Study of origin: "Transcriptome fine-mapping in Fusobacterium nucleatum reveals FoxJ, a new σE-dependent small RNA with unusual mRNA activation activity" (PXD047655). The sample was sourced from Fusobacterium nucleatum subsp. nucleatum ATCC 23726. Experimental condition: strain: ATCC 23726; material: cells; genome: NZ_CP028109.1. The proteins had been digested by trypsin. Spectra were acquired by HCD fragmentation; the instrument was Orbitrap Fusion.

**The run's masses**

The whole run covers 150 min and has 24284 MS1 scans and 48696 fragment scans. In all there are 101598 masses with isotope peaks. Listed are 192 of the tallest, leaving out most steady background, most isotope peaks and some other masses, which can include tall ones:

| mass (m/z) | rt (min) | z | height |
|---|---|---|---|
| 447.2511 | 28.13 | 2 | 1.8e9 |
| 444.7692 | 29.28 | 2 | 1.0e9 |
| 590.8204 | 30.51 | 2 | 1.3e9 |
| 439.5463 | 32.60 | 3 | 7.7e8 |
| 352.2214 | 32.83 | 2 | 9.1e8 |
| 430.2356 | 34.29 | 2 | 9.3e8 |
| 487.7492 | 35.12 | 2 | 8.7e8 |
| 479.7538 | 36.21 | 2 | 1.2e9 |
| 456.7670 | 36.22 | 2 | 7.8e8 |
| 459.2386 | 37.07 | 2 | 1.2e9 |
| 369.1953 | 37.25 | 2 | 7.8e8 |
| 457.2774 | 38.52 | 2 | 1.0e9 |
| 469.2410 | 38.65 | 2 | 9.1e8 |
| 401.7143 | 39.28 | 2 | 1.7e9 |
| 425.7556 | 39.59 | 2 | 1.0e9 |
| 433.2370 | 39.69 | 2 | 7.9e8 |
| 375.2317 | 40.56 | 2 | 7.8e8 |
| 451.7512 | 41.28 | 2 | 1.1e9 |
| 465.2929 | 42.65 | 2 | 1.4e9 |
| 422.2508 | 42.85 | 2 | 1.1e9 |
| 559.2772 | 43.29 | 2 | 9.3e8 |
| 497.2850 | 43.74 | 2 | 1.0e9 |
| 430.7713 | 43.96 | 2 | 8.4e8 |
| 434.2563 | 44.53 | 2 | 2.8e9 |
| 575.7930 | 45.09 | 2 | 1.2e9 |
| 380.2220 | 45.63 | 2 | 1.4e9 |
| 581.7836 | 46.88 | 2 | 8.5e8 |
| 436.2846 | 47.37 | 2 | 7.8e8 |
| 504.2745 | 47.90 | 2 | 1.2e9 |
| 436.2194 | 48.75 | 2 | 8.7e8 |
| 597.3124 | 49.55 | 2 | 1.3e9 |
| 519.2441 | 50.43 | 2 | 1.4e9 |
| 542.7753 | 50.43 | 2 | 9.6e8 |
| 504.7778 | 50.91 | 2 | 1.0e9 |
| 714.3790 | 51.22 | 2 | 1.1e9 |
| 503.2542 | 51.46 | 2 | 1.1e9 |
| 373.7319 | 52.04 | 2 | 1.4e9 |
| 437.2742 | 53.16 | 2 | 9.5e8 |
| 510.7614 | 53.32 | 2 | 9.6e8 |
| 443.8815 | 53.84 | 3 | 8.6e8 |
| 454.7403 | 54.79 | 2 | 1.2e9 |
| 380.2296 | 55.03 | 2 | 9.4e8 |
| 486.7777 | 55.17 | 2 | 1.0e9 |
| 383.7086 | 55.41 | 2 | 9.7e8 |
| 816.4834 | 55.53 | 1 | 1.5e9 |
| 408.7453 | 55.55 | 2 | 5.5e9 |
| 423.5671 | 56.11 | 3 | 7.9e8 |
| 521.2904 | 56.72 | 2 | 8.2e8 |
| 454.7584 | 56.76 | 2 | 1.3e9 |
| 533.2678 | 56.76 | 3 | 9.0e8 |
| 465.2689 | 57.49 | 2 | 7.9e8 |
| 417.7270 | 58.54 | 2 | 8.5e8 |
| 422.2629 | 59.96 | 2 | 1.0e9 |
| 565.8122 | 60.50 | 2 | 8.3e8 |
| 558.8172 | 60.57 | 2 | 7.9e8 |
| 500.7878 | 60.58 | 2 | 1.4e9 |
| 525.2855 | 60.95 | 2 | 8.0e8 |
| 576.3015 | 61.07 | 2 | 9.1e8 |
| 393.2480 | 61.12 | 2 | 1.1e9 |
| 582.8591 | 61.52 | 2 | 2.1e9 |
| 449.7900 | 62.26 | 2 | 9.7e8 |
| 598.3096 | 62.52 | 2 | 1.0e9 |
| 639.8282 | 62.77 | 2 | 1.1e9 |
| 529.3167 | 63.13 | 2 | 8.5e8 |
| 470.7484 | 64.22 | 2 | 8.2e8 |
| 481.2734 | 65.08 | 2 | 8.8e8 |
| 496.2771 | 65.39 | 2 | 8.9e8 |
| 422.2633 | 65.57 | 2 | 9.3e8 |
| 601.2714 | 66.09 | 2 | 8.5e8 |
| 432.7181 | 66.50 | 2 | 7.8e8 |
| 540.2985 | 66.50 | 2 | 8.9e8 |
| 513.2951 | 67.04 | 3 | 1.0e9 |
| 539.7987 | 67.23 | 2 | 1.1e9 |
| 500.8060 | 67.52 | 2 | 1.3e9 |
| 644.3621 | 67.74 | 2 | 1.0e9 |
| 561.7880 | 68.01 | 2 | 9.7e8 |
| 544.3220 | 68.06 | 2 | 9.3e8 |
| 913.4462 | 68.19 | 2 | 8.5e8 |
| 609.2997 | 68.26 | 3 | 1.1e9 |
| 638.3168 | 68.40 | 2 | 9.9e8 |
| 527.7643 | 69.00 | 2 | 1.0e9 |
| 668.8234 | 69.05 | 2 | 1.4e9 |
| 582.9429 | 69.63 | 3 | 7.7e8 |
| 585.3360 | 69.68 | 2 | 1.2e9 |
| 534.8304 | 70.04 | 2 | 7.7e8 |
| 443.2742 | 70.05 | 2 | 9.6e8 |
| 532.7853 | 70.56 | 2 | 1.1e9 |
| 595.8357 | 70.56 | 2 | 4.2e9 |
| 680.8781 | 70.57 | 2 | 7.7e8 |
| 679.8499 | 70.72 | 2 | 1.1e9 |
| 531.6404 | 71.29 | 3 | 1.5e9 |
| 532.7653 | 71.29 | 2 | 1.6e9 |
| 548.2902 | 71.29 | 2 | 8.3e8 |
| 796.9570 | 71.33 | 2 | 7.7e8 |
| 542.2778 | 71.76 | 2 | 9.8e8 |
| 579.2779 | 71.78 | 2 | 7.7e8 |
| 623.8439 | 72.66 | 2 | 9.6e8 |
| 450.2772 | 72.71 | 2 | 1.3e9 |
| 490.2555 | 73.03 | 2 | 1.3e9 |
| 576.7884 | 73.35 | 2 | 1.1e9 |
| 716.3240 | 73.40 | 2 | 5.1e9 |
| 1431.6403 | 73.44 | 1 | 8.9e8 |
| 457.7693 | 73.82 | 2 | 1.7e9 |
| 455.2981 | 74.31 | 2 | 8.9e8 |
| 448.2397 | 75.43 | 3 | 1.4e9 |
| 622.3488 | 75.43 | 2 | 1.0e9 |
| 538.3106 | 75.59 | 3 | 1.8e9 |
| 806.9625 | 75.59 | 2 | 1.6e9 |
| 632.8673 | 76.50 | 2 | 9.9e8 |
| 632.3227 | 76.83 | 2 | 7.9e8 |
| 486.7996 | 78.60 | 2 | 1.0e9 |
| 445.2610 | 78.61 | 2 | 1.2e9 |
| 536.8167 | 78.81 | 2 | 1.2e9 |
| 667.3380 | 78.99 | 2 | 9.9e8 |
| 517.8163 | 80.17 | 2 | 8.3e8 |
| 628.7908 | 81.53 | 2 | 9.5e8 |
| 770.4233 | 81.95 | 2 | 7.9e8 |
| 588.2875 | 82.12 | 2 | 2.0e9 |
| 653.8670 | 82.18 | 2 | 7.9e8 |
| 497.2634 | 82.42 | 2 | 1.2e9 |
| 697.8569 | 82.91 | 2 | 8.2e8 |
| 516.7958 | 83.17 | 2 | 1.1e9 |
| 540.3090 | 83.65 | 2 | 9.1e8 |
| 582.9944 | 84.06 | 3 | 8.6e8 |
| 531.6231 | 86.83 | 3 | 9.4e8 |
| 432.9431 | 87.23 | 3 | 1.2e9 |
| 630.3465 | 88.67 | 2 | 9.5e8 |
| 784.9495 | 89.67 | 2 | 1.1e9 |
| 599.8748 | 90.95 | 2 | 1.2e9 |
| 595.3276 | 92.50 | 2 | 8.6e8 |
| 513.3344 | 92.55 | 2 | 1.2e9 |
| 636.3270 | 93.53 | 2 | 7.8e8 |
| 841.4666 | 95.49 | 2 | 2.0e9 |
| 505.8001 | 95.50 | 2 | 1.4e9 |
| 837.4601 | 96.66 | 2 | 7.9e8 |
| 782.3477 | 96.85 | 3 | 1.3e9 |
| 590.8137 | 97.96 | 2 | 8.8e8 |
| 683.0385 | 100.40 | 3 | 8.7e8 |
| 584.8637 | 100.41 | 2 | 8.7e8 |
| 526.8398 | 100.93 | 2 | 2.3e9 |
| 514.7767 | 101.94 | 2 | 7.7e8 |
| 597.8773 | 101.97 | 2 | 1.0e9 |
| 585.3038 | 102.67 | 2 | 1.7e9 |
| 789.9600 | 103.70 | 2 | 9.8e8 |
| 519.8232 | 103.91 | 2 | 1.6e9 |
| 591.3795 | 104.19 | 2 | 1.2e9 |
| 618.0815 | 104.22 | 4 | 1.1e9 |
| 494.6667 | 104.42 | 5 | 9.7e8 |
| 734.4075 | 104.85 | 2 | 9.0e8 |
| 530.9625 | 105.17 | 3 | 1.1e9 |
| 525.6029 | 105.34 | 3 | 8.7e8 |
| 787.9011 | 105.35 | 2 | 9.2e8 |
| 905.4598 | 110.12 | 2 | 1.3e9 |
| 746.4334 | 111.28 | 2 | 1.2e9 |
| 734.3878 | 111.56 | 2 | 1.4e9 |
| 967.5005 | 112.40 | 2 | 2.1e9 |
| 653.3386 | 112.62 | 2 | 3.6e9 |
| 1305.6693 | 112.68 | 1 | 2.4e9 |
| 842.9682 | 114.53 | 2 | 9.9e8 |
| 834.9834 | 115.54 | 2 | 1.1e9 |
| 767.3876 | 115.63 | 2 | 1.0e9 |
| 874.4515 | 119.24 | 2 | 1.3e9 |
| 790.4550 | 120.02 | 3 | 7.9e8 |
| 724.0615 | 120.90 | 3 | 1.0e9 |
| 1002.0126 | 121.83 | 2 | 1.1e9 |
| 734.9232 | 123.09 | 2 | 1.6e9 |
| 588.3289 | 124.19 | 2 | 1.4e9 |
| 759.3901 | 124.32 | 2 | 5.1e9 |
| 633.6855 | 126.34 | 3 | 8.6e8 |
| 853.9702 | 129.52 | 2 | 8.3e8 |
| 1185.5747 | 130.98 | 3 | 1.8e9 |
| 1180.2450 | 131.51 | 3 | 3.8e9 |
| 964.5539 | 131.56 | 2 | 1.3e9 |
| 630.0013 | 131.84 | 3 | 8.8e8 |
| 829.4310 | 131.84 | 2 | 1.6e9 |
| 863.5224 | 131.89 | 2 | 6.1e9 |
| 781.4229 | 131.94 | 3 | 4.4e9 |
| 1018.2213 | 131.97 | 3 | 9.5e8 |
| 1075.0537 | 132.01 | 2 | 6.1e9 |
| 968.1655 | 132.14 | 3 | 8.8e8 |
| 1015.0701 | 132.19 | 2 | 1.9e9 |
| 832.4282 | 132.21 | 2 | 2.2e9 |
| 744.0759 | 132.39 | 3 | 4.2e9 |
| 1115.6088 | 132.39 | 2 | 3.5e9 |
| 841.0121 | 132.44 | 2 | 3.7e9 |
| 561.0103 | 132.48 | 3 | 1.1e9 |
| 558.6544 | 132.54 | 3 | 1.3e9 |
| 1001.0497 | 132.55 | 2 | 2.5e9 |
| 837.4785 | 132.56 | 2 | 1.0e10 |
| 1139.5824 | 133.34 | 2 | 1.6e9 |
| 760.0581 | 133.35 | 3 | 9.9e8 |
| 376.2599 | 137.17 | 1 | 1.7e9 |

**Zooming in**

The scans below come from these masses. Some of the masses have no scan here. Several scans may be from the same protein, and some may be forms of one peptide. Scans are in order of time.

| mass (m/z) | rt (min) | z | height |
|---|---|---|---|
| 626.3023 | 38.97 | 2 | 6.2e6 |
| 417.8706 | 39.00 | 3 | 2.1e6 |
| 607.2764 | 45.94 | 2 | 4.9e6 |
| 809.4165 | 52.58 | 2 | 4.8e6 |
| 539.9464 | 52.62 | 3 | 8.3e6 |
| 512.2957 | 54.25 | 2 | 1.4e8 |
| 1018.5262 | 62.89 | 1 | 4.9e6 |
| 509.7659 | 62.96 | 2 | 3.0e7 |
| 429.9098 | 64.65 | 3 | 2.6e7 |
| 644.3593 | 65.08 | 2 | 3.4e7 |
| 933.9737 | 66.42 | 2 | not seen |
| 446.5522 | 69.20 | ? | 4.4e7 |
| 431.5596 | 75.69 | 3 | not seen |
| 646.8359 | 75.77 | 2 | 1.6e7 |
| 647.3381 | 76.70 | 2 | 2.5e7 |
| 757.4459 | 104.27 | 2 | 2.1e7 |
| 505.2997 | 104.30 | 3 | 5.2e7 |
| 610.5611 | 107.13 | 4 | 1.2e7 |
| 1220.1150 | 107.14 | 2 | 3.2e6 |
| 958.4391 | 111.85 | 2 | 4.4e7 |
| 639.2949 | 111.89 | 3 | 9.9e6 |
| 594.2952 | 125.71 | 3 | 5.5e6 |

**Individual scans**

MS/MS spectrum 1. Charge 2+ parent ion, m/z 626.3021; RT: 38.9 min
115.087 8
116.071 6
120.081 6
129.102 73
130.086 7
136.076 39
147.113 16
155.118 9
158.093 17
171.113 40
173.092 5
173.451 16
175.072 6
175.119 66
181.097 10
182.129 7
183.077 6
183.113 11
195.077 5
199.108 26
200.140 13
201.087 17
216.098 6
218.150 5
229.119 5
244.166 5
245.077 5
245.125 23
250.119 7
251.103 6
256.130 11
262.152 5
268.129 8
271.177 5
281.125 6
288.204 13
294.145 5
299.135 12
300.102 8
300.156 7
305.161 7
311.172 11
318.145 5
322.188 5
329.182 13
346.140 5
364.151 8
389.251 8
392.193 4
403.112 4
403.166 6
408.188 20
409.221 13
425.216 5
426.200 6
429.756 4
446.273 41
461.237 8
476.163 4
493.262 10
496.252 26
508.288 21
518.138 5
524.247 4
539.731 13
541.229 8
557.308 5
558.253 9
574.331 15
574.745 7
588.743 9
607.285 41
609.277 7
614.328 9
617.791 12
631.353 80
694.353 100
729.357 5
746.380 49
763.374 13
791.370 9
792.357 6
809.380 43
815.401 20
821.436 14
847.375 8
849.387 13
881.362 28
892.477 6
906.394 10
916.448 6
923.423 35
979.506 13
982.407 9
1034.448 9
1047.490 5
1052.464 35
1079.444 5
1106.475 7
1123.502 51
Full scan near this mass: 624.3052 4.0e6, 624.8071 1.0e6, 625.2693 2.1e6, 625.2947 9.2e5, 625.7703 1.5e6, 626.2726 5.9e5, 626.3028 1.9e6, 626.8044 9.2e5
Sequences that fit:
1. KAENDGEVSFR, 0.99
Source protein: DNA-directed RNA polymerase subunit beta' (rpoC, Q8RHI7)
Fragment annotation:
120.081  Imm-F
158.093  y1-NH3
175.119  y1
182.129  b2-H2O
183.113  b2-NH3
200.140  b2
299.135  b6-H2O^2+
305.161  y2-NH3
311.172  b3-H2O
322.188  y2
329.182  b3
364.151  b7-NH3^2+
392.193  y3-NH3
409.221  y3
425.216  b4-H2O
426.200  b4-NH3
508.288  y4
541.229  b5-NH3
558.253  b5
617.791  precursor-NH3^2+
694.353  y6
791.370  y7-H2O
792.357  y7-NH3
809.380  y7
906.394  y8-NH3
923.423  y8
1034.448  y9-H2O
1052.464  y9
1106.475  y10-NH3
1123.502  y10

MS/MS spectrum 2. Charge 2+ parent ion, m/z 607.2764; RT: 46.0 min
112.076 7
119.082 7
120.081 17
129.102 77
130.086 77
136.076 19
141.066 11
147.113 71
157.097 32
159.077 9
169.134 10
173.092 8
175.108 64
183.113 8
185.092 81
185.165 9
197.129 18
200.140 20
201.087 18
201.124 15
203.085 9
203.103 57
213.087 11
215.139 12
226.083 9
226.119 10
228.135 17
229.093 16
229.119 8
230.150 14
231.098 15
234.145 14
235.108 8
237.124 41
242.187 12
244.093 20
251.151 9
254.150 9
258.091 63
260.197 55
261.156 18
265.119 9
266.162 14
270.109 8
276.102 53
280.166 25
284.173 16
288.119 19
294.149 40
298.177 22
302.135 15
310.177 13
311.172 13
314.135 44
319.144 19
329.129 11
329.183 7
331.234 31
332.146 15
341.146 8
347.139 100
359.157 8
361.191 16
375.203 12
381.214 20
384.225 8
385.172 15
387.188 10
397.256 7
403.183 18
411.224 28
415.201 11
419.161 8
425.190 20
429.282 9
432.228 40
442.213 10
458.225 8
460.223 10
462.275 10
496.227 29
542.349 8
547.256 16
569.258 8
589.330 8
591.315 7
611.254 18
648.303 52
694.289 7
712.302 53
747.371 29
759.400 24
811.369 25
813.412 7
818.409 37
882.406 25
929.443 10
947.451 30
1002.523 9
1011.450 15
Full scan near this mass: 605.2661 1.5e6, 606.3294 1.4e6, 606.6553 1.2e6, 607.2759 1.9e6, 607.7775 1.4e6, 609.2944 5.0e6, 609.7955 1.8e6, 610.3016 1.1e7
Sequences that fit:
1. TTEAVTDAMM[+15.9949]K, 0.95
Source protein: DNA-directed RNA polymerase subunit beta' (rpoC, Q8RHI7)
Fragment annotation:
129.102  y1-H2O
130.086  y1-NH3
147.113  y1
175.108  a2
185.092  b2-H2O
203.103  b2
230.150  y2-CH4SO
270.109  internal-TDA-H2O
288.119  internal-TDA
294.149  y2
302.135  internal-TEA
314.135  b3-H2O
332.146  b3
361.191  y3-CH4SO
385.172  b4-H2O
387.188  internal-AVTD
403.183  b4
419.161  internal-TDAM
425.190  y3
432.228  y4-CH4SO
496.227  y4
547.256  y5-CH4SO
611.254  y5
648.303  y6-CH4SO
694.289  y6-H2O
712.302  y6
747.371  y7-CH4SO
811.369  y7
818.409  y8-CH4SO
882.406  y8
947.451  y9-CH4SO
1011.450  y9

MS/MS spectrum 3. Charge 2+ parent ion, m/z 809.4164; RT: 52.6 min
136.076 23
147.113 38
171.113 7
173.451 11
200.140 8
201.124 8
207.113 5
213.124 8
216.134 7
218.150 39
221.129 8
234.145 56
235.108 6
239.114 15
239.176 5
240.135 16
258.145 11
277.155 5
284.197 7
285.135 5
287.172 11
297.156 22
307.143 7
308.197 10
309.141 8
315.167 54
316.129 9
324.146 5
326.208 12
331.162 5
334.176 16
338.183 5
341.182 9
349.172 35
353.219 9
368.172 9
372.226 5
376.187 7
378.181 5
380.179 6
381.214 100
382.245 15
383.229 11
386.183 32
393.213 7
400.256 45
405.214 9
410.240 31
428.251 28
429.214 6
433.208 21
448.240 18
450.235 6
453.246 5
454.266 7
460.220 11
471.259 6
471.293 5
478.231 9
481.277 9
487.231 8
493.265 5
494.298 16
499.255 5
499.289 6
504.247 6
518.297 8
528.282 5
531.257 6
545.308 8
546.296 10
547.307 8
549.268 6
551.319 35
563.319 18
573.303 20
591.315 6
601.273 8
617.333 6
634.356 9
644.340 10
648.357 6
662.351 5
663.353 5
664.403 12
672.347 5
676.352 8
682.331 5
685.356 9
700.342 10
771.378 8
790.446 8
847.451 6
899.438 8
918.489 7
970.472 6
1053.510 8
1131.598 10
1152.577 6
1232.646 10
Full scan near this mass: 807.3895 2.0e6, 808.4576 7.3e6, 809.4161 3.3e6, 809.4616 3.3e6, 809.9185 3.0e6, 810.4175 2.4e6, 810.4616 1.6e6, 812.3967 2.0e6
Sequences that fit:
1. TFHTGGVAGAATVVN[+0.9840]SK, 0.99
Source protein: DNA-directed RNA polymerase subunit beta' (rpoC, Q8RHI7)
Fragment annotation:
147.113  y1
216.134  y2-H2O
221.129  a2
234.145  y2
315.167  internal-TGGV
331.162  y3-H2O
349.172  y3
368.172  b3-H2O
386.183  b3
448.240  y4
487.231  b4
547.307  y5
601.273  b6
648.357  y6
672.347  a7
676.352  y15-H2O^2+
682.331  b7-H2O
685.356  y15^2+
700.342  b7
771.378  b8
847.451  y9
899.438  b10
918.489  y10
970.472  b11
1053.510  b12-H2O
1131.598  y13
1152.577  b13-H2O
1232.646  y14

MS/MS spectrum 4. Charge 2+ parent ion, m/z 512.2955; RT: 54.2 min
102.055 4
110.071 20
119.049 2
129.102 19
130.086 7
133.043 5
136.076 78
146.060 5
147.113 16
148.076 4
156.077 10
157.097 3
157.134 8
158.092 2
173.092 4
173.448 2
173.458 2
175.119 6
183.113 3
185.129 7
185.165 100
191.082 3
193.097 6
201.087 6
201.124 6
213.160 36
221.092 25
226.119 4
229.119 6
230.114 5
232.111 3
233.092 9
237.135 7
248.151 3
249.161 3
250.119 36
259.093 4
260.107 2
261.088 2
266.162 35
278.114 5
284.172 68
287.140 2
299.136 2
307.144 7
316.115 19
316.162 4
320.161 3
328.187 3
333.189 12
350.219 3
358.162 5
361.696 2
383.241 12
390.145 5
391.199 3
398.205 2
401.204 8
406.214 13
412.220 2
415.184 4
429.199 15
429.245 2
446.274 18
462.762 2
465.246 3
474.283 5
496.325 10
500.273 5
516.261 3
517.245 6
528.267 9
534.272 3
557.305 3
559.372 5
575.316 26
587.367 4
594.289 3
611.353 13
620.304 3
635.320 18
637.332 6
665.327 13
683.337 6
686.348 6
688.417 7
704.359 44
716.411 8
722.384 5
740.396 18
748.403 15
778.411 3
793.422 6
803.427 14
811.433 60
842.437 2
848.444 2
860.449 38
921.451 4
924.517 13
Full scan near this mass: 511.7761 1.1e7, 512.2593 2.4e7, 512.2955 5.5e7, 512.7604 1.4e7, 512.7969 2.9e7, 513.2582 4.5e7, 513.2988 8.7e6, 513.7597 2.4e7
Sequences that fit:
1. VLAEDLVHK, 0.99
Source protein: DNA-directed RNA polymerase subunit beta' (rpoC, Q8RHI7)
Fragment annotation:
102.055  Imm-E
110.071  Imm-H
129.102  y1-H2O
130.086  y1-NH3
147.113  y1
185.165  a2
213.160  b2
266.162  y2-H2O
284.172  y2
316.115  internal-AED
328.187  internal-DLV
350.219  internal-LVH
358.162  internal-EDL
361.696  y6-H2O^2+
383.241  y3
429.199  internal-LAED
462.762  y8^2+
465.246  internal-DLVH
496.325  y4
500.273  a5
528.267  b5
611.353  y5
722.384  y6-H2O
740.396  y6
793.422  y7-H2O
811.433  y7
924.517  y8
Probable second peptide in the scan: NYLTQC[+57.0215]VK (2+), giving b2 278.114, b3 391.199, y3 406.214, y4 534.272, b5 620.304, y5 635.320, y6 748.403

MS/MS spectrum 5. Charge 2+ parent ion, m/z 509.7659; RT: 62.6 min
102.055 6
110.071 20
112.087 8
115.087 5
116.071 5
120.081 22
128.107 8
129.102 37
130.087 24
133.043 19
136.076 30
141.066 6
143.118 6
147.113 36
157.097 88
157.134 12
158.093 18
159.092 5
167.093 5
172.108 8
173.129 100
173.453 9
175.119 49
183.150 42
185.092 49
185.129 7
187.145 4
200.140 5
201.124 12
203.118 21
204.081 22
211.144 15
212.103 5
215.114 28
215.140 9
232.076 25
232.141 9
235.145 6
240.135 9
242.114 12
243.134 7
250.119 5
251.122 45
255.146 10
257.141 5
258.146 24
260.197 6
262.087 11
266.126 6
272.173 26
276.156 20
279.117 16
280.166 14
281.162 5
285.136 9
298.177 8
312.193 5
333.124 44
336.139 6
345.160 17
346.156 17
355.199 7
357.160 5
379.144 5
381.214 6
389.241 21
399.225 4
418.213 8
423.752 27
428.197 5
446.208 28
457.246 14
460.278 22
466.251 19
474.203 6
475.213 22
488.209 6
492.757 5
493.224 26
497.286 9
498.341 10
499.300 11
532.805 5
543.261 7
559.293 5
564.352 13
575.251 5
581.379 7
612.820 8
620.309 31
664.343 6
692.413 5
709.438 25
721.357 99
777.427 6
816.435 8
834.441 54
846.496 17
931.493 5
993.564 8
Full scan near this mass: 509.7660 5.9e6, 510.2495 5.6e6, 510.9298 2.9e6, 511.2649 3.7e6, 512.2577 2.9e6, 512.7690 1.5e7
Sequences that fit:
1. SPLTC[+57.0215]ALEK, 0.99
Source protein: DNA-directed RNA polymerase subunit beta' (rpoC, Q8RHI7)
Fragment annotation:
102.055  Imm-E
129.102  y1-H2O
130.087  y1-NH3
133.043  Imm-C(cam)
147.113  y1
157.097  a2
185.092  b2
258.146  y2-H2O
276.156  y2
280.166  b3-H2O
298.177  b3
312.193  internal-PLT
333.124  internal-TC[+57.0215]A
345.160  internal-C[+57.0215]AL
381.214  b4-H2O
389.241  y3
399.225  b4
446.208  internal-LTC[+57.0215]A
457.246  y8-H2O^2+
460.278  y4
466.251  y8^2+
474.203  internal-C[+57.0215]ALE
543.261  internal-PLTC[+57.0215]A
620.309  y5
721.357  y6
816.435  y7-H2O
834.441  y7
931.493  y8

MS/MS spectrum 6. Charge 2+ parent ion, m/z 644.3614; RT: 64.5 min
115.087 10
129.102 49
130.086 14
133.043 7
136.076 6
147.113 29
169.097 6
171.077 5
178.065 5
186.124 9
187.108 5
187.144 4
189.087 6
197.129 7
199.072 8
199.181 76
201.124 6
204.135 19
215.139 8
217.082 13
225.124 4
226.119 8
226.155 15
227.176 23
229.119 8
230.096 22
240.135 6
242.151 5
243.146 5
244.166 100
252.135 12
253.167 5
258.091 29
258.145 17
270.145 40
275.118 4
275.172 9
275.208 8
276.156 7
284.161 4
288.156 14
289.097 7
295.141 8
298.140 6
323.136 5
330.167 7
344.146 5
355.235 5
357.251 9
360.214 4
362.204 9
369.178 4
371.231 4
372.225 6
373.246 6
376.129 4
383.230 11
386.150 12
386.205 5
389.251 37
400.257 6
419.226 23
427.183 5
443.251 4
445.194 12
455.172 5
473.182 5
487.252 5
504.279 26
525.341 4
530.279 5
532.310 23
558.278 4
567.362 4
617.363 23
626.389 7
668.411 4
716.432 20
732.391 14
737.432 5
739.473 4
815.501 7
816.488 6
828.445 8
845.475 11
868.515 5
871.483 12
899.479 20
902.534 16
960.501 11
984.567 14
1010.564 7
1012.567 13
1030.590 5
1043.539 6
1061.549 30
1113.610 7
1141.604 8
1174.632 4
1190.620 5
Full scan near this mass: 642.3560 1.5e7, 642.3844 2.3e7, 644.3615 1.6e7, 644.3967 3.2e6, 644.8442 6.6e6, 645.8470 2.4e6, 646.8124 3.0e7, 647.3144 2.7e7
Relative to scan 5, this peptide measures about 269.19 Da heavier. Shared peaks include that scan's y1 and y2. Shifted by that mass: that scan's b3 to 567.362 (b5 here), b4 to 668.411 (b6 here).
Sequences that fit:
1. IRSPLTC[+57.0215]ALEK, 0.90
Source protein: DNA-directed RNA polymerase subunit beta' (rpoC, Q8RHI7)
Fragment annotation:
129.102  y1-H2O
130.086  y1-NH3
133.043  Imm-C(cam)
147.113  y1
253.167  b2-NH3
258.145  y2-H2O
276.156  y2
371.231  y3-H2O
443.251  y4-NH3
567.362  b5
668.411  b6
828.445  b7
871.483  a8
899.479  b8
984.567  a9
1012.567  b9
1113.610  a10
1141.604  b10
1174.632  y10

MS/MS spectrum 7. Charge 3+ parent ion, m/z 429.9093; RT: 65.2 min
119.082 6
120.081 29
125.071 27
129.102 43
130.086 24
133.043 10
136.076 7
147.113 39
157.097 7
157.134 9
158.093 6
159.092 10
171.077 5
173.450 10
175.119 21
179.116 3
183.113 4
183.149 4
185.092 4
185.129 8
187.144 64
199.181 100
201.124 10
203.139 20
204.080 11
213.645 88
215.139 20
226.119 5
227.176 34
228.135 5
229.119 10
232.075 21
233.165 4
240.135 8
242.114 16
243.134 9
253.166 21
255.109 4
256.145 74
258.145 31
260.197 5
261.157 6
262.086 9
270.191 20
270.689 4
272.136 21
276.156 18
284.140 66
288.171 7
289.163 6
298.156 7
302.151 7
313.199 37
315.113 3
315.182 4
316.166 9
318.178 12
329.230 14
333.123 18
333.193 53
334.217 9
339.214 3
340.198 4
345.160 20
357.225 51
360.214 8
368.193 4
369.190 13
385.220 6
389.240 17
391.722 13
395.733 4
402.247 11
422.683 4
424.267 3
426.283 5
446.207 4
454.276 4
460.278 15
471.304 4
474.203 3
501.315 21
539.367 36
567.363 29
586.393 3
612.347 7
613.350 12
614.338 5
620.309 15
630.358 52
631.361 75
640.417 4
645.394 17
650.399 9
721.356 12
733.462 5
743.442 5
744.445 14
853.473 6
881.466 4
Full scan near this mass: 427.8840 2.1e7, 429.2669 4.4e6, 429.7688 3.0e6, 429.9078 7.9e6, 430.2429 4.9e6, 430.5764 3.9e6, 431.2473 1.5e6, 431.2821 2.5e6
The same neutral mass as scan 6, in a different charge state. Recurring here: scan 6's b5, y1 and y2.
Sequences that fit:
1. IRSPLTC[+57.0215]ALEK, 0.99
Source protein: DNA-directed RNA polymerase subunit beta' (rpoC, Q8RHI7)
Fragment annotation:
129.102  y1-H2O
130.086  y1-NH3
133.043  Imm-C(cam)
147.113  y1
179.116  b3^2+
253.166  b2-NH3
258.145  y2-H2O
270.191  b2
276.156  y2
329.230  a3
339.214  b3-H2O
340.198  b3-NH3
357.225  b3
389.240  y3
426.283  a4
454.276  b4
460.278  y4
539.367  a5
567.363  b5
620.309  y5
650.399  b6-H2O
721.356  y6
881.466  b8-H2O

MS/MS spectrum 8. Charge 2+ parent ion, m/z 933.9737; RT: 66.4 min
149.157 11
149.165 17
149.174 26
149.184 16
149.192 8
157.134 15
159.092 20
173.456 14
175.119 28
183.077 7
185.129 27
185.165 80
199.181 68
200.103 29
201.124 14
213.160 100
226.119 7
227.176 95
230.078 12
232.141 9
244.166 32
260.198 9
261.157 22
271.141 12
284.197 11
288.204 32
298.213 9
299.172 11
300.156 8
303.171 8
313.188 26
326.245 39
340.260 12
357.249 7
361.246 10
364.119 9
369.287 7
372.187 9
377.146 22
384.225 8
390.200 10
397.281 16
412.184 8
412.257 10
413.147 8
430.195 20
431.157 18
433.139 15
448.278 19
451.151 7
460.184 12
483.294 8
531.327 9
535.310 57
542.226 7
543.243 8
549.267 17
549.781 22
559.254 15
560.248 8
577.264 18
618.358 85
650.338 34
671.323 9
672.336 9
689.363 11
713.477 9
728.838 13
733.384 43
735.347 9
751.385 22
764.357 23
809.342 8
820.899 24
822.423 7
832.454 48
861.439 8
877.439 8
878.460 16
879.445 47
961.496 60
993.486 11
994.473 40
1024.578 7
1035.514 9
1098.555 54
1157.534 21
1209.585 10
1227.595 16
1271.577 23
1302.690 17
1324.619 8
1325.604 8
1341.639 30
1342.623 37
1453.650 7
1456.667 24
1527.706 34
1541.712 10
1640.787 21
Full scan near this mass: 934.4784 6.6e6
Sequences that fit:
1. IIIADNEHEVDSGSVIR, 0.90
Source protein: DNA-directed RNA polymerase subunit beta' (rpoC, Q8RHI7)
Fragment annotation:
175.119  y1
199.181  a2
227.176  b2
288.204  y2
298.213  internal-IIA
300.156  internal-IAD
340.260  b3
531.327  y5
549.781  y10^2+
618.358  y6
671.323  y12^2+
728.838  y13^2+
733.384  y7
764.357  y14^2+
820.899  y15^2+
832.454  y8
877.439  y16^2+
961.496  y9
1035.514  b9
1098.555  y10
1209.585  y11-H2O
1227.595  y11
1324.619  y12-NH3
1341.639  y12
1456.667  y13
1527.706  y14
1640.787  y15

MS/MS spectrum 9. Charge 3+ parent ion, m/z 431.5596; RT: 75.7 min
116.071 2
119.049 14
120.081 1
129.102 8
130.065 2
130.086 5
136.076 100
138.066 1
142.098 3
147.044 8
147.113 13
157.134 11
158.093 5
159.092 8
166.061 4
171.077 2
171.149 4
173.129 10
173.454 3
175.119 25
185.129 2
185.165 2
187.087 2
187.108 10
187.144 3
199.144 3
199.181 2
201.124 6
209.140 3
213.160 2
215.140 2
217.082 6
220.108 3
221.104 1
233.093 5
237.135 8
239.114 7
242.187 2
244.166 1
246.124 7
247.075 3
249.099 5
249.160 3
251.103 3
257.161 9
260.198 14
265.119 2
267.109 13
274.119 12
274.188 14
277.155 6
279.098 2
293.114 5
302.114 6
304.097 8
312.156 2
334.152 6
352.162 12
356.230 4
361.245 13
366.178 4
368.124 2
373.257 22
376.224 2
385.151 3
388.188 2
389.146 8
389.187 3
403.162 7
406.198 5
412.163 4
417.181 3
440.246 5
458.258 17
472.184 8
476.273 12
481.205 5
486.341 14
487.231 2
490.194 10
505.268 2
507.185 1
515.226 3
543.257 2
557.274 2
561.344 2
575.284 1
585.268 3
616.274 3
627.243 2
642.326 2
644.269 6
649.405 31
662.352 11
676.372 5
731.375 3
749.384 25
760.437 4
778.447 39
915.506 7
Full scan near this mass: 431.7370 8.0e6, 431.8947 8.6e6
Sequences that fit:
1. YDVHEYLVVR, 0.99
Source protein: DNA-directed RNA polymerase subunit beta' (rpoC, Q8RHI7)
Fragment annotation:
136.076  Imm-Y
158.093  y1-NH3
171.149  internal-VV-CO
175.119  y1
185.165  internal-LV-CO
199.144  internal-VV
209.140  internal-VH-CO
213.160  internal-LV
237.135  internal-VH
239.114  internal-HE-CO
249.099  internal-HE-H2O
249.160  internal-YL-CO
251.103  a2
257.161  y2-NH3
265.119  internal-EY-CO
267.109  internal-HE
274.188  y2
277.155  internal-YL
279.098  b2
293.114  internal-EY
352.162  internal-DVH
356.230  y3-NH3
366.178  internal-VHE
373.257  y3
376.224  internal-YLV
388.188  internal-EYL-H2O
406.198  internal-EYL
458.258  y7^2+
481.205  internal-DVHE
486.341  y4
487.231  a4
505.268  internal-EYLV
515.226  b4
543.257  internal-HEYL
616.274  a5
644.269  b5
649.405  y5
760.437  y6-H2O
778.447  y6
915.506  y7

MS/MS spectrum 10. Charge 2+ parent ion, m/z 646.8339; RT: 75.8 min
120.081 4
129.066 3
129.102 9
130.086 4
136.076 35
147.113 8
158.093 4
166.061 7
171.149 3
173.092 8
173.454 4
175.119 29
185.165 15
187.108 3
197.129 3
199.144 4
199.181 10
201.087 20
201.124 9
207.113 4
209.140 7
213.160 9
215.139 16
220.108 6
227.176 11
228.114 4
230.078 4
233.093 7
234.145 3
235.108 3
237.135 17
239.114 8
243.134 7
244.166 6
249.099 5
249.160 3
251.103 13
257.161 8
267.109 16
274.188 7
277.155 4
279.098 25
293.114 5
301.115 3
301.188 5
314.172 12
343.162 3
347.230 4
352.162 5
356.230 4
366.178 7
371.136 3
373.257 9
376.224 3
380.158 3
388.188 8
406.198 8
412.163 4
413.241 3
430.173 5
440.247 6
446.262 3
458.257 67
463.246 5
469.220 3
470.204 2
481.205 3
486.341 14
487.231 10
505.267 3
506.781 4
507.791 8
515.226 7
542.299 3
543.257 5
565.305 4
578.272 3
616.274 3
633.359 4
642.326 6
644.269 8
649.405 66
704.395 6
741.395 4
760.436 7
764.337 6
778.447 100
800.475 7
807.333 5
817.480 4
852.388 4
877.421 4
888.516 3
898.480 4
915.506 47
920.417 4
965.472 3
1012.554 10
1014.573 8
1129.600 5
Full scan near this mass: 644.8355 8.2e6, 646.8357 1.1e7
The same neutral mass as scan 9, at another charge and at about the same time. The peaks in common include that scan's y1, y2, y3, y4, y5, y6, y7 and y7^2+.
Sequences that fit:
1. YDVHEYLVVR, 0.99
Source protein: DNA-directed RNA polymerase subunit beta' (rpoC, Q8RHI7)
Fragment annotation:
136.076  Imm-Y
158.093  y1-NH3
171.149  internal-VV-CO
175.119  y1
185.165  internal-LV-CO
199.144  internal-VV
209.140  internal-VH-CO
213.160  internal-LV
237.135  internal-VH
239.114  internal-HE-CO
249.099  internal-HE-H2O
249.160  internal-YL-CO
251.103  a2
257.161  y2-NH3
267.109  internal-HE
274.188  y2
277.155  internal-YL
279.098  b2
293.114  internal-EY
352.162  internal-DVH
356.230  y3-NH3
366.178  internal-VHE
373.257  y3
376.224  internal-YLV
388.188  internal-EYL-H2O
406.198  internal-EYL
412.163  internal-HEY-H2O
430.173  internal-HEY
458.257  y7^2+
481.205  internal-DVHE
486.341  y4
487.231  a4
505.267  internal-EYLV
507.791  y8^2+
515.226  b4
543.257  internal-HEYL
565.305  y9^2+
616.274  a5
644.269  b5
649.405  y5
760.436  y6-H2O
778.447  y6
807.333  b6
898.480  y7-NH3
915.506  y7
920.417  b7
1014.573  y8
1129.600  y9

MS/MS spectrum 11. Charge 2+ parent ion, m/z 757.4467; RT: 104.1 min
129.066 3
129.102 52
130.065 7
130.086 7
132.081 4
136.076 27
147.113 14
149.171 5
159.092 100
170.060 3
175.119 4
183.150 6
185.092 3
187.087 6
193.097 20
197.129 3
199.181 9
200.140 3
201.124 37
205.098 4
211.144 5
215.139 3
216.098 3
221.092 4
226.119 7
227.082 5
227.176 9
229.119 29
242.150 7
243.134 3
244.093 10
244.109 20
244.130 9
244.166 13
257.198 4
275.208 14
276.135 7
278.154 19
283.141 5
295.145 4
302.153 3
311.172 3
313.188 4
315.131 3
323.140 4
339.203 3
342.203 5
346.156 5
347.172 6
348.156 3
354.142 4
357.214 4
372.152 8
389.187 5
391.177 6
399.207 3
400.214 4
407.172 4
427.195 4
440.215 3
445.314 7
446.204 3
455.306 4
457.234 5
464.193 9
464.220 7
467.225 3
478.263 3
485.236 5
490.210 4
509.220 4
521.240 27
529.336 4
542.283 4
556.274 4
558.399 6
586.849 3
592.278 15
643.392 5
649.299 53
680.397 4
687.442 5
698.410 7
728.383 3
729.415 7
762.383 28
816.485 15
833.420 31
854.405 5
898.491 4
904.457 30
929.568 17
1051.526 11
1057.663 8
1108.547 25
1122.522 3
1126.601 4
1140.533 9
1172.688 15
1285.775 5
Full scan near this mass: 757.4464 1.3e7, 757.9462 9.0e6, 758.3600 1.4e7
Sequences that fit:
1. DLLDKIEELGIKK, 0.99
Source protein: DNA-directed RNA polymerase subunit beta' (rpoC, Q8RHI7)
Fragment annotation:
129.102  y1-H2O
130.086  y1-NH3
147.113  y1
201.124  a2
229.119  b2
257.198  y2-H2O
275.208  y2
342.203  b3
357.214  internal-LDK
445.314  y4
457.234  b4
529.336  y9^2+
558.399  y5
586.849  y10^2+
643.392  y11^2+
680.397  b6-H2O
687.442  y6
698.410  b6
816.485  y7
929.568  y8
1057.663  y9
1126.601  b10
1172.688  y10
1285.775  y11
Probable second peptide in the scan: GYWGFAALGAGGEMK (2+), giving b2 221.092, y2 278.154, b3 407.172, b4 464.193, y4 464.220, y5 521.240, y6 592.278, y7 649.299, y8 762.383, y9 833.420, y10 904.457, y11 1051.526, y12 1108.547

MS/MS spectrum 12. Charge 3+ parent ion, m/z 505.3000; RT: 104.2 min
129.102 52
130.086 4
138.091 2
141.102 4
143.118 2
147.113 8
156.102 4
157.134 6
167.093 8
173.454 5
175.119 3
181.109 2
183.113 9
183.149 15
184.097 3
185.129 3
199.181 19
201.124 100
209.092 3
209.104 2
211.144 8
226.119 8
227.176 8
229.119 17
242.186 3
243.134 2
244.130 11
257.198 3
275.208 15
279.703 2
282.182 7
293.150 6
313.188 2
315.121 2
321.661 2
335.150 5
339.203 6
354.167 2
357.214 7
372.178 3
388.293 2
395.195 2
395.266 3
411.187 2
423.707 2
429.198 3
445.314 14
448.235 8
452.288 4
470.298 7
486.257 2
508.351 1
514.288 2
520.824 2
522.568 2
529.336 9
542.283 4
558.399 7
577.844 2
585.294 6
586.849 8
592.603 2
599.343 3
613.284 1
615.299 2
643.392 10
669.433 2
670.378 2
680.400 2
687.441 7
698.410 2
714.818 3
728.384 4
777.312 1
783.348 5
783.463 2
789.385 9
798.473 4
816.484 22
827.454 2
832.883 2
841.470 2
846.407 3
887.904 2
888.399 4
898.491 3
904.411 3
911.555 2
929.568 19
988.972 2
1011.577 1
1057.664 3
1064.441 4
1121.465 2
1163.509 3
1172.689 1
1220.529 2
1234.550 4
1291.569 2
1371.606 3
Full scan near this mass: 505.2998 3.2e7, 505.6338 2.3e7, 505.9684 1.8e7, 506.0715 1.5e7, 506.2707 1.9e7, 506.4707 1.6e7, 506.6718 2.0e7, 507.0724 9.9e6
The same neutral mass as scan 11, at another charge and at about the same time. The peaks in common include scan 11's y6, y7, y8, y9, y9^2+, y10, y10^2+ and y11^2+.
Sequences that fit:
1. DLLDKIEELGIKK, 0.99
Source protein: DNA-directed RNA polymerase subunit beta' (rpoC, Q8RHI7)
Fragment annotation:
129.102  y1-H2O
130.086  y1-NH3
147.113  y1
199.181  internal-LL-CO
201.124  a2
227.176  internal-LL
229.119  b2
242.186  internal-KI
243.134  internal-IE
244.130  internal-DK
257.198  y2-H2O
275.208  y2
279.703  y5^2+
354.167  internal-IEE-H2O
357.214  internal-LDK
372.178  internal-IEE
388.293  y3
429.198  internal-EELG
445.314  y4
470.298  internal-LLDK
486.257  internal-DKIE
520.824  y9-NH3^2+
529.336  y9^2+
558.399  y5
577.844  y10-H2O^2+
586.849  y10^2+
643.392  y11^2+
669.433  y6-H2O
680.400  b6-H2O
687.441  y6
698.410  b6
798.473  y7-H2O
816.484  y7
827.454  b7
911.555  y8-H2O
929.568  y8
1057.664  y9
1172.689  y10

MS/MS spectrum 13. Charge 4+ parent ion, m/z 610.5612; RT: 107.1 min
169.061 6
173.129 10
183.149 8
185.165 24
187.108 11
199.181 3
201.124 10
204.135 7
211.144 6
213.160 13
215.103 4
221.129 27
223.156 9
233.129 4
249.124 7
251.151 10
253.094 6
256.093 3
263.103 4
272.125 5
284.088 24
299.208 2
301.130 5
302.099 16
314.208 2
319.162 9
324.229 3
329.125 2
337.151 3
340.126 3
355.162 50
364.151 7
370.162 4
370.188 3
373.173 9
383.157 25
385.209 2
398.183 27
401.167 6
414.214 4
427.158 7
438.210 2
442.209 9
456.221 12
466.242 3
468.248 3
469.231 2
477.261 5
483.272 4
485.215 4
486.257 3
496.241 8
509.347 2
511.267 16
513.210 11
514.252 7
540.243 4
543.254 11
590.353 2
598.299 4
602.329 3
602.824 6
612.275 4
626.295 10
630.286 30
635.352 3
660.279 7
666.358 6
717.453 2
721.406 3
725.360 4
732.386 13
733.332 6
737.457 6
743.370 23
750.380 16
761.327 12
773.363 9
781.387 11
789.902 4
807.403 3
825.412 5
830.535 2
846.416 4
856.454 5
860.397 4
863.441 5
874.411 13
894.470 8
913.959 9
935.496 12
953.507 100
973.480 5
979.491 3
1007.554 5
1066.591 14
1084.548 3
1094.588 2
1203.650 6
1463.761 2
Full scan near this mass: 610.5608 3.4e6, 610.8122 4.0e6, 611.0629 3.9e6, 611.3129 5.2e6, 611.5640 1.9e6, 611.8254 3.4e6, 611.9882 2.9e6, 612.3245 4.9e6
Sequences that fit:
1. EGDVLVTFDPYHIPIISSHDGK, 0.99
Source protein: DNA-directed RNA polymerase subunit beta' (rpoC, Q8RHI7)
Fragment annotation:
169.061  b2-H2O
173.129  internal-VT-CO
183.149  internal-IP-CO
185.165  internal-VL-CO
187.108  y2-NH3
201.124  internal-VT
204.135  y2
211.144  internal-IP
213.160  internal-VL
215.103  internal-DV
221.129  internal-TF-CO
223.156  internal-HI-CO
249.124  internal-TF
251.151  internal-HI
253.094  internal-HD
263.103  internal-FD
272.125  internal-GDV
284.088  b3-H2O
301.130  internal-YH
302.099  b3
314.208  internal-LVT
319.162  y3
324.229  internal-IPI
340.126  internal-SHD
364.151  internal-TFD
373.173  a4
383.157  b4-H2O
385.209  internal-GDVL
398.183  internal-PYH
401.167  b4
414.214  internal-YHI
427.158  internal-SSHD
438.210  y4-H2O
456.221  y4
468.248  y9-H2O^2+
477.261  y9^2+
486.257  a5
496.241  b5-H2O
511.267  internal-PYHI
513.210  internal-DPYH
514.252  b5
543.254  y5
602.329  y11^2+
612.275  y6-H2O
630.286  y6
635.352  internal-PIISSH
721.406  internal-PYHIPI
725.360  y7-H2O
732.386  y13^2+
743.370  y7
781.387  y14-NH3^2+
789.902  y14^2+
856.454  y8
863.441  y15^2+
913.959  y16^2+
935.496  y9-H2O
953.507  y9
1066.591  y10
1203.650  y11
1463.761  y13

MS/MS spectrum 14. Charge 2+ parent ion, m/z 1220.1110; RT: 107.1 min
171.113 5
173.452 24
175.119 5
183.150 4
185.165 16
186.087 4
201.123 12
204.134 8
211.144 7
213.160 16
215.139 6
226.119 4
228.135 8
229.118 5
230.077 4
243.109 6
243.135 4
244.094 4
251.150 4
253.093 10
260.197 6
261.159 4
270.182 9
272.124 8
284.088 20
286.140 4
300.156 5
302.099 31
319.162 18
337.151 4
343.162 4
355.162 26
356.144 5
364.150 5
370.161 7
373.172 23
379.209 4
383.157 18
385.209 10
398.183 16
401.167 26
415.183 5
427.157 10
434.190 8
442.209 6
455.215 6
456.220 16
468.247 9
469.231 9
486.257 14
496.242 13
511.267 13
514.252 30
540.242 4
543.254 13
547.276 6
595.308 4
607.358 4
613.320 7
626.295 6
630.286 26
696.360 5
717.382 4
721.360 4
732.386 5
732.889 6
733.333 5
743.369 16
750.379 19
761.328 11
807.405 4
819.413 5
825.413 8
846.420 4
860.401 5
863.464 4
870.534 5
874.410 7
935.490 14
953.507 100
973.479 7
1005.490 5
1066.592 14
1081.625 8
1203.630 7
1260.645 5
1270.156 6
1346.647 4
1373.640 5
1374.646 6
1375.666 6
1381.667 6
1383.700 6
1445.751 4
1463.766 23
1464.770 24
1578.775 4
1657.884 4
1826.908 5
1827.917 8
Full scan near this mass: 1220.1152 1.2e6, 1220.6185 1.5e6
The same neutral mass as scan 13, at another charge and at about the same time. Recurring here: that scan's y4, y5, y6, y7, y9, y10, y13 and y13^2+.
Sequences that fit:
1. EGDVLVTFDPYHIPIISSHDGK, 0.99
Source protein: DNA-directed RNA polymerase subunit beta' (rpoC, Q8RHI7)
Fragment annotation:
183.150  internal-IP-CO
201.123  internal-VT
204.134  y2
211.144  internal-IP
251.150  internal-HI
253.093  internal-HD
272.124  internal-GDV
284.088  b3-H2O
302.099  b3
319.162  y3
364.150  internal-TFD
373.172  a4
383.157  b4-H2O
385.209  internal-GDVL
398.183  internal-PYH
401.167  b4
427.157  internal-SSHD
456.220  y4
486.257  a5
496.242  b5-H2O
511.267  internal-PYHI
514.252  b5
543.254  y5
595.308  b6-H2O
613.320  b6
630.286  y6
696.360  b7-H2O
732.386  y13^2+
732.889  y13^2+ isotope
743.369  y7
935.490  y9-H2O
953.507  y9
1066.592  y10
1373.640  b12
1374.646  b12 isotope
1445.751  y13-H2O
1463.766  y13
1464.770  y13 isotope
1826.908  y16
1827.917  y16 isotope
Probable second peptide in the scan: IVGFTSTDGYDFEASEAVIDGDK (2+), giving b2 213.160, b3 270.182, y4 434.190, y5 547.276, y7 717.382, y8 846.420

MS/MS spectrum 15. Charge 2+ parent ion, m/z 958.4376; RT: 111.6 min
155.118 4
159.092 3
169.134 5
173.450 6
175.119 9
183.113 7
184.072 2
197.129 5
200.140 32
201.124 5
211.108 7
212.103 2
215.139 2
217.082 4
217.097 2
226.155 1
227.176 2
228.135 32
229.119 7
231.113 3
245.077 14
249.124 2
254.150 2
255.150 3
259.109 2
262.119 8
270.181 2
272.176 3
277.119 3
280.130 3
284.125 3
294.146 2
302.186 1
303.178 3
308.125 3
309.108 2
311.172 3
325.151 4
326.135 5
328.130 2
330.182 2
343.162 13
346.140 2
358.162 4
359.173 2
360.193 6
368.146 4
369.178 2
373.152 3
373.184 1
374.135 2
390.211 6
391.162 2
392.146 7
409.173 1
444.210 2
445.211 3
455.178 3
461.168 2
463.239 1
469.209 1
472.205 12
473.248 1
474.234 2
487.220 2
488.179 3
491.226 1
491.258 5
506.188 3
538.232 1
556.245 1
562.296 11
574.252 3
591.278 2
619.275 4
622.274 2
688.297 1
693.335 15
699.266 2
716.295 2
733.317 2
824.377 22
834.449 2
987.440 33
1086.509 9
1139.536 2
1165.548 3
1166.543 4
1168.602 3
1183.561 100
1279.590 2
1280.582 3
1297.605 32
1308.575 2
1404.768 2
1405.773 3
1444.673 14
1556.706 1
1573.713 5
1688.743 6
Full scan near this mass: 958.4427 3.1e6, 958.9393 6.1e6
Sequences that fit:
1. NLDEFNPVYMMATSGAR, 0.99
Source protein: DNA-directed RNA polymerase subunit beta' (rpoC, Q8RHI7)
Fragment annotation:
169.134  internal-PV-CO
175.119  y1
197.129  internal-PV
200.140  a2
201.124  internal-LD-CO
211.108  b2-NH3
212.103  internal-NP
217.082  internal-DE-CO
228.135  b2
229.119  internal-LD
245.077  internal-DE
249.124  internal-EF-CO
259.109  internal-EF-H2O
262.119  internal-FN
277.119  internal-EF
303.178  y3
311.172  internal-NPV
325.151  b3-H2O
326.135  b3-NH3
343.162  b3
358.162  internal-LDE
359.173  internal-FNP
360.193  internal-PVY
373.152  internal-EFN-H2O
373.184  y4-NH3
374.135  internal-DEF-H2O
390.211  y4
391.162  internal-EFN
392.146  internal-DEF
444.210  a4
455.178  b4-NH3
472.205  b4
473.248  y5-H2O
474.234  y5-NH3
491.258  y5
506.188  internal-DEFN
562.296  y6
591.278  a5
619.275  b5
622.274  internal-PVYMM
693.335  y7
716.295  b6-NH3
733.317  b6
824.377  y8
987.440  y9
1086.509  y10
1165.548  y11-H2O
1166.543  y11-NH3
1183.561  y11
1279.590  y12-H2O
1280.582  y12-NH3
1297.605  y12
1444.673  y13
1573.713  y14
1688.743  y15

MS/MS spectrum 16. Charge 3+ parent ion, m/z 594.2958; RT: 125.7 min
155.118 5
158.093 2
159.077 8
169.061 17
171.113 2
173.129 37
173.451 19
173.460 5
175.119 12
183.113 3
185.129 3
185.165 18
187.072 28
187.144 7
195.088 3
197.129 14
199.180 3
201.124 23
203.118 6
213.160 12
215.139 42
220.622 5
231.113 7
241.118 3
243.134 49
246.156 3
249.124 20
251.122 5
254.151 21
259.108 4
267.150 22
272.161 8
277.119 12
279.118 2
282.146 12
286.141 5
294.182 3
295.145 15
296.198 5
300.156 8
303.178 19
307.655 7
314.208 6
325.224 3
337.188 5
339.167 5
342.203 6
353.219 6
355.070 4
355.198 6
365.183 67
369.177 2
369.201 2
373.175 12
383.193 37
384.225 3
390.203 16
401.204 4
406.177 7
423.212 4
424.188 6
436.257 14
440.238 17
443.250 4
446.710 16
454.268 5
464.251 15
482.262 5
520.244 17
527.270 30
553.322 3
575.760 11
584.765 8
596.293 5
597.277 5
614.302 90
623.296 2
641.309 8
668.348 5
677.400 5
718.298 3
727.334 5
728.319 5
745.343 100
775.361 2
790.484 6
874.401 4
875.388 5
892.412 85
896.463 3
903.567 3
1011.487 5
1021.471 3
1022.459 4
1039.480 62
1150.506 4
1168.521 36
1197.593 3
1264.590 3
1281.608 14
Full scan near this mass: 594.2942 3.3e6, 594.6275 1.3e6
Sequences that fit:
1. EGLTVLEFFMSSHGAR, 0.99
Source protein: DNA-directed RNA polymerase subunit beta' (rpoC, Q8RHI7)
Fragment annotation:
158.093  y1-NH3
159.077  a2
169.061  b2-H2O
171.113  internal-GL
173.129  internal-TV-CO
175.119  y1
183.113  internal-TV-H2O
185.165  internal-VL-CO
187.072  b2
187.144  internal-LT-CO
195.088  internal-HG
197.129  internal-LT-H2O
201.124  internal-TV
213.160  internal-VL
215.139  internal-LT
220.622  y4^2+
243.134  internal-LE
246.156  y2
249.124  internal-EF-CO
251.122  internal-FM-CO
259.108  internal-EF-H2O
267.150  internal-FF-CO
272.161  a3
277.119  internal-EF
279.118  internal-FM
282.146  b3-H2O
295.145  internal-FF
296.198  internal-LTV-H2O
300.156  b3
303.178  y3
307.655  y6^2+
314.208  internal-LTV
342.203  internal-VLE
373.175  y7^2+
383.193  b4-H2O
390.203  internal-LEF
401.204  b4
406.177  internal-EFF-H2O
423.212  y4-NH3
424.188  internal-EFF
440.238  y4
443.250  internal-TVLE
446.710  y8^2+
482.262  b5-H2O
520.244  y9^2+
527.270  y5
575.760  y10-H2O^2+
584.765  y10^2+
596.293  y6-H2O
597.277  y6-NH3
614.302  y6
641.309  y11^2+
727.334  y7-H2O
728.319  y7-NH3
745.343  y7
874.401  y8-H2O
875.388  y8-NH3
892.412  y8
1021.471  y9-H2O
1022.459  y9-NH3
1039.480  y9
1150.506  y10-H2O
1168.521  y10
1264.590  y11-NH3
1281.608  y11

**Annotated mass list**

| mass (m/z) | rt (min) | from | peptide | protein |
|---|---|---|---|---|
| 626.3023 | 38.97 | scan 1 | KAENDGEVSFR | rpoC |
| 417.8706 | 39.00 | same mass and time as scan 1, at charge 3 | KAENDGEVSFR | rpoC |
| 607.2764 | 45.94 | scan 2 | TTEAVTDAMM[+15.9949]K | rpoC |
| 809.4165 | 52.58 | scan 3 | TFHTGGVAGAATVVN[+0.9840]SK | rpoC |
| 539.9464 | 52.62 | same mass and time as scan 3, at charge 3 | TFHTGGVAGAATVVN[+0.9840]SK | rpoC |
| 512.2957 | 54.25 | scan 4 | VLAEDLVHK | rpoC |
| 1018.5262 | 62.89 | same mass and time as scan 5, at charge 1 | SPLTC[+57.0215]ALEK | rpoC |
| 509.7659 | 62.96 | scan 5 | SPLTC[+57.0215]ALEK | rpoC |
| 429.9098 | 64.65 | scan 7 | IRSPLTC[+57.0215]ALEK | rpoC |
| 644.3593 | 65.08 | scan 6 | IRSPLTC[+57.0215]ALEK | rpoC |
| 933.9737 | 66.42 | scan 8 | IIIADNEHEVDSGSVIR | rpoC |
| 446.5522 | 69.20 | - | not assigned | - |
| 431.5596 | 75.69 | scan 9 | YDVHEYLVVR | rpoC |
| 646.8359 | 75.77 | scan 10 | YDVHEYLVVR | rpoC |
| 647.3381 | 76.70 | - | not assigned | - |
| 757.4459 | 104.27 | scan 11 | DLLDKIEELGIKK | rpoC |
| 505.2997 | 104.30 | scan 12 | DLLDKIEELGIKK | rpoC |
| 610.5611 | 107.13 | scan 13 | EGDVLVTFDPYHIPIISSHDGK | rpoC |
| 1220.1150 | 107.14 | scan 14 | EGDVLVTFDPYHIPIISSHDGK | rpoC |
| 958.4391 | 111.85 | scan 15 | NLDEFNPVYMMATSGAR | rpoC |
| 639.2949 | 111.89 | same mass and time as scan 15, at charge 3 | NLDEFNPVYMMATSGAR | rpoC |
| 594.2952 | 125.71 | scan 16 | EGLTVLEFFMSSHGAR | rpoC |

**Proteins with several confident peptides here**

- Scans 1, 2, 3, 4, 5, 6, 7, 8, 9, 10, 11, 12, 13, 14, 15 and 16: 12 peptides of DNA-directed RNA polymerase subunit beta' (rpoC, Q8RHI7). These scans cover residues 663-690, 724-739, 803-811, 825-837, 840-850, 892-919, 939-955, 964-985 and 1001-1010 of its 1319 residues.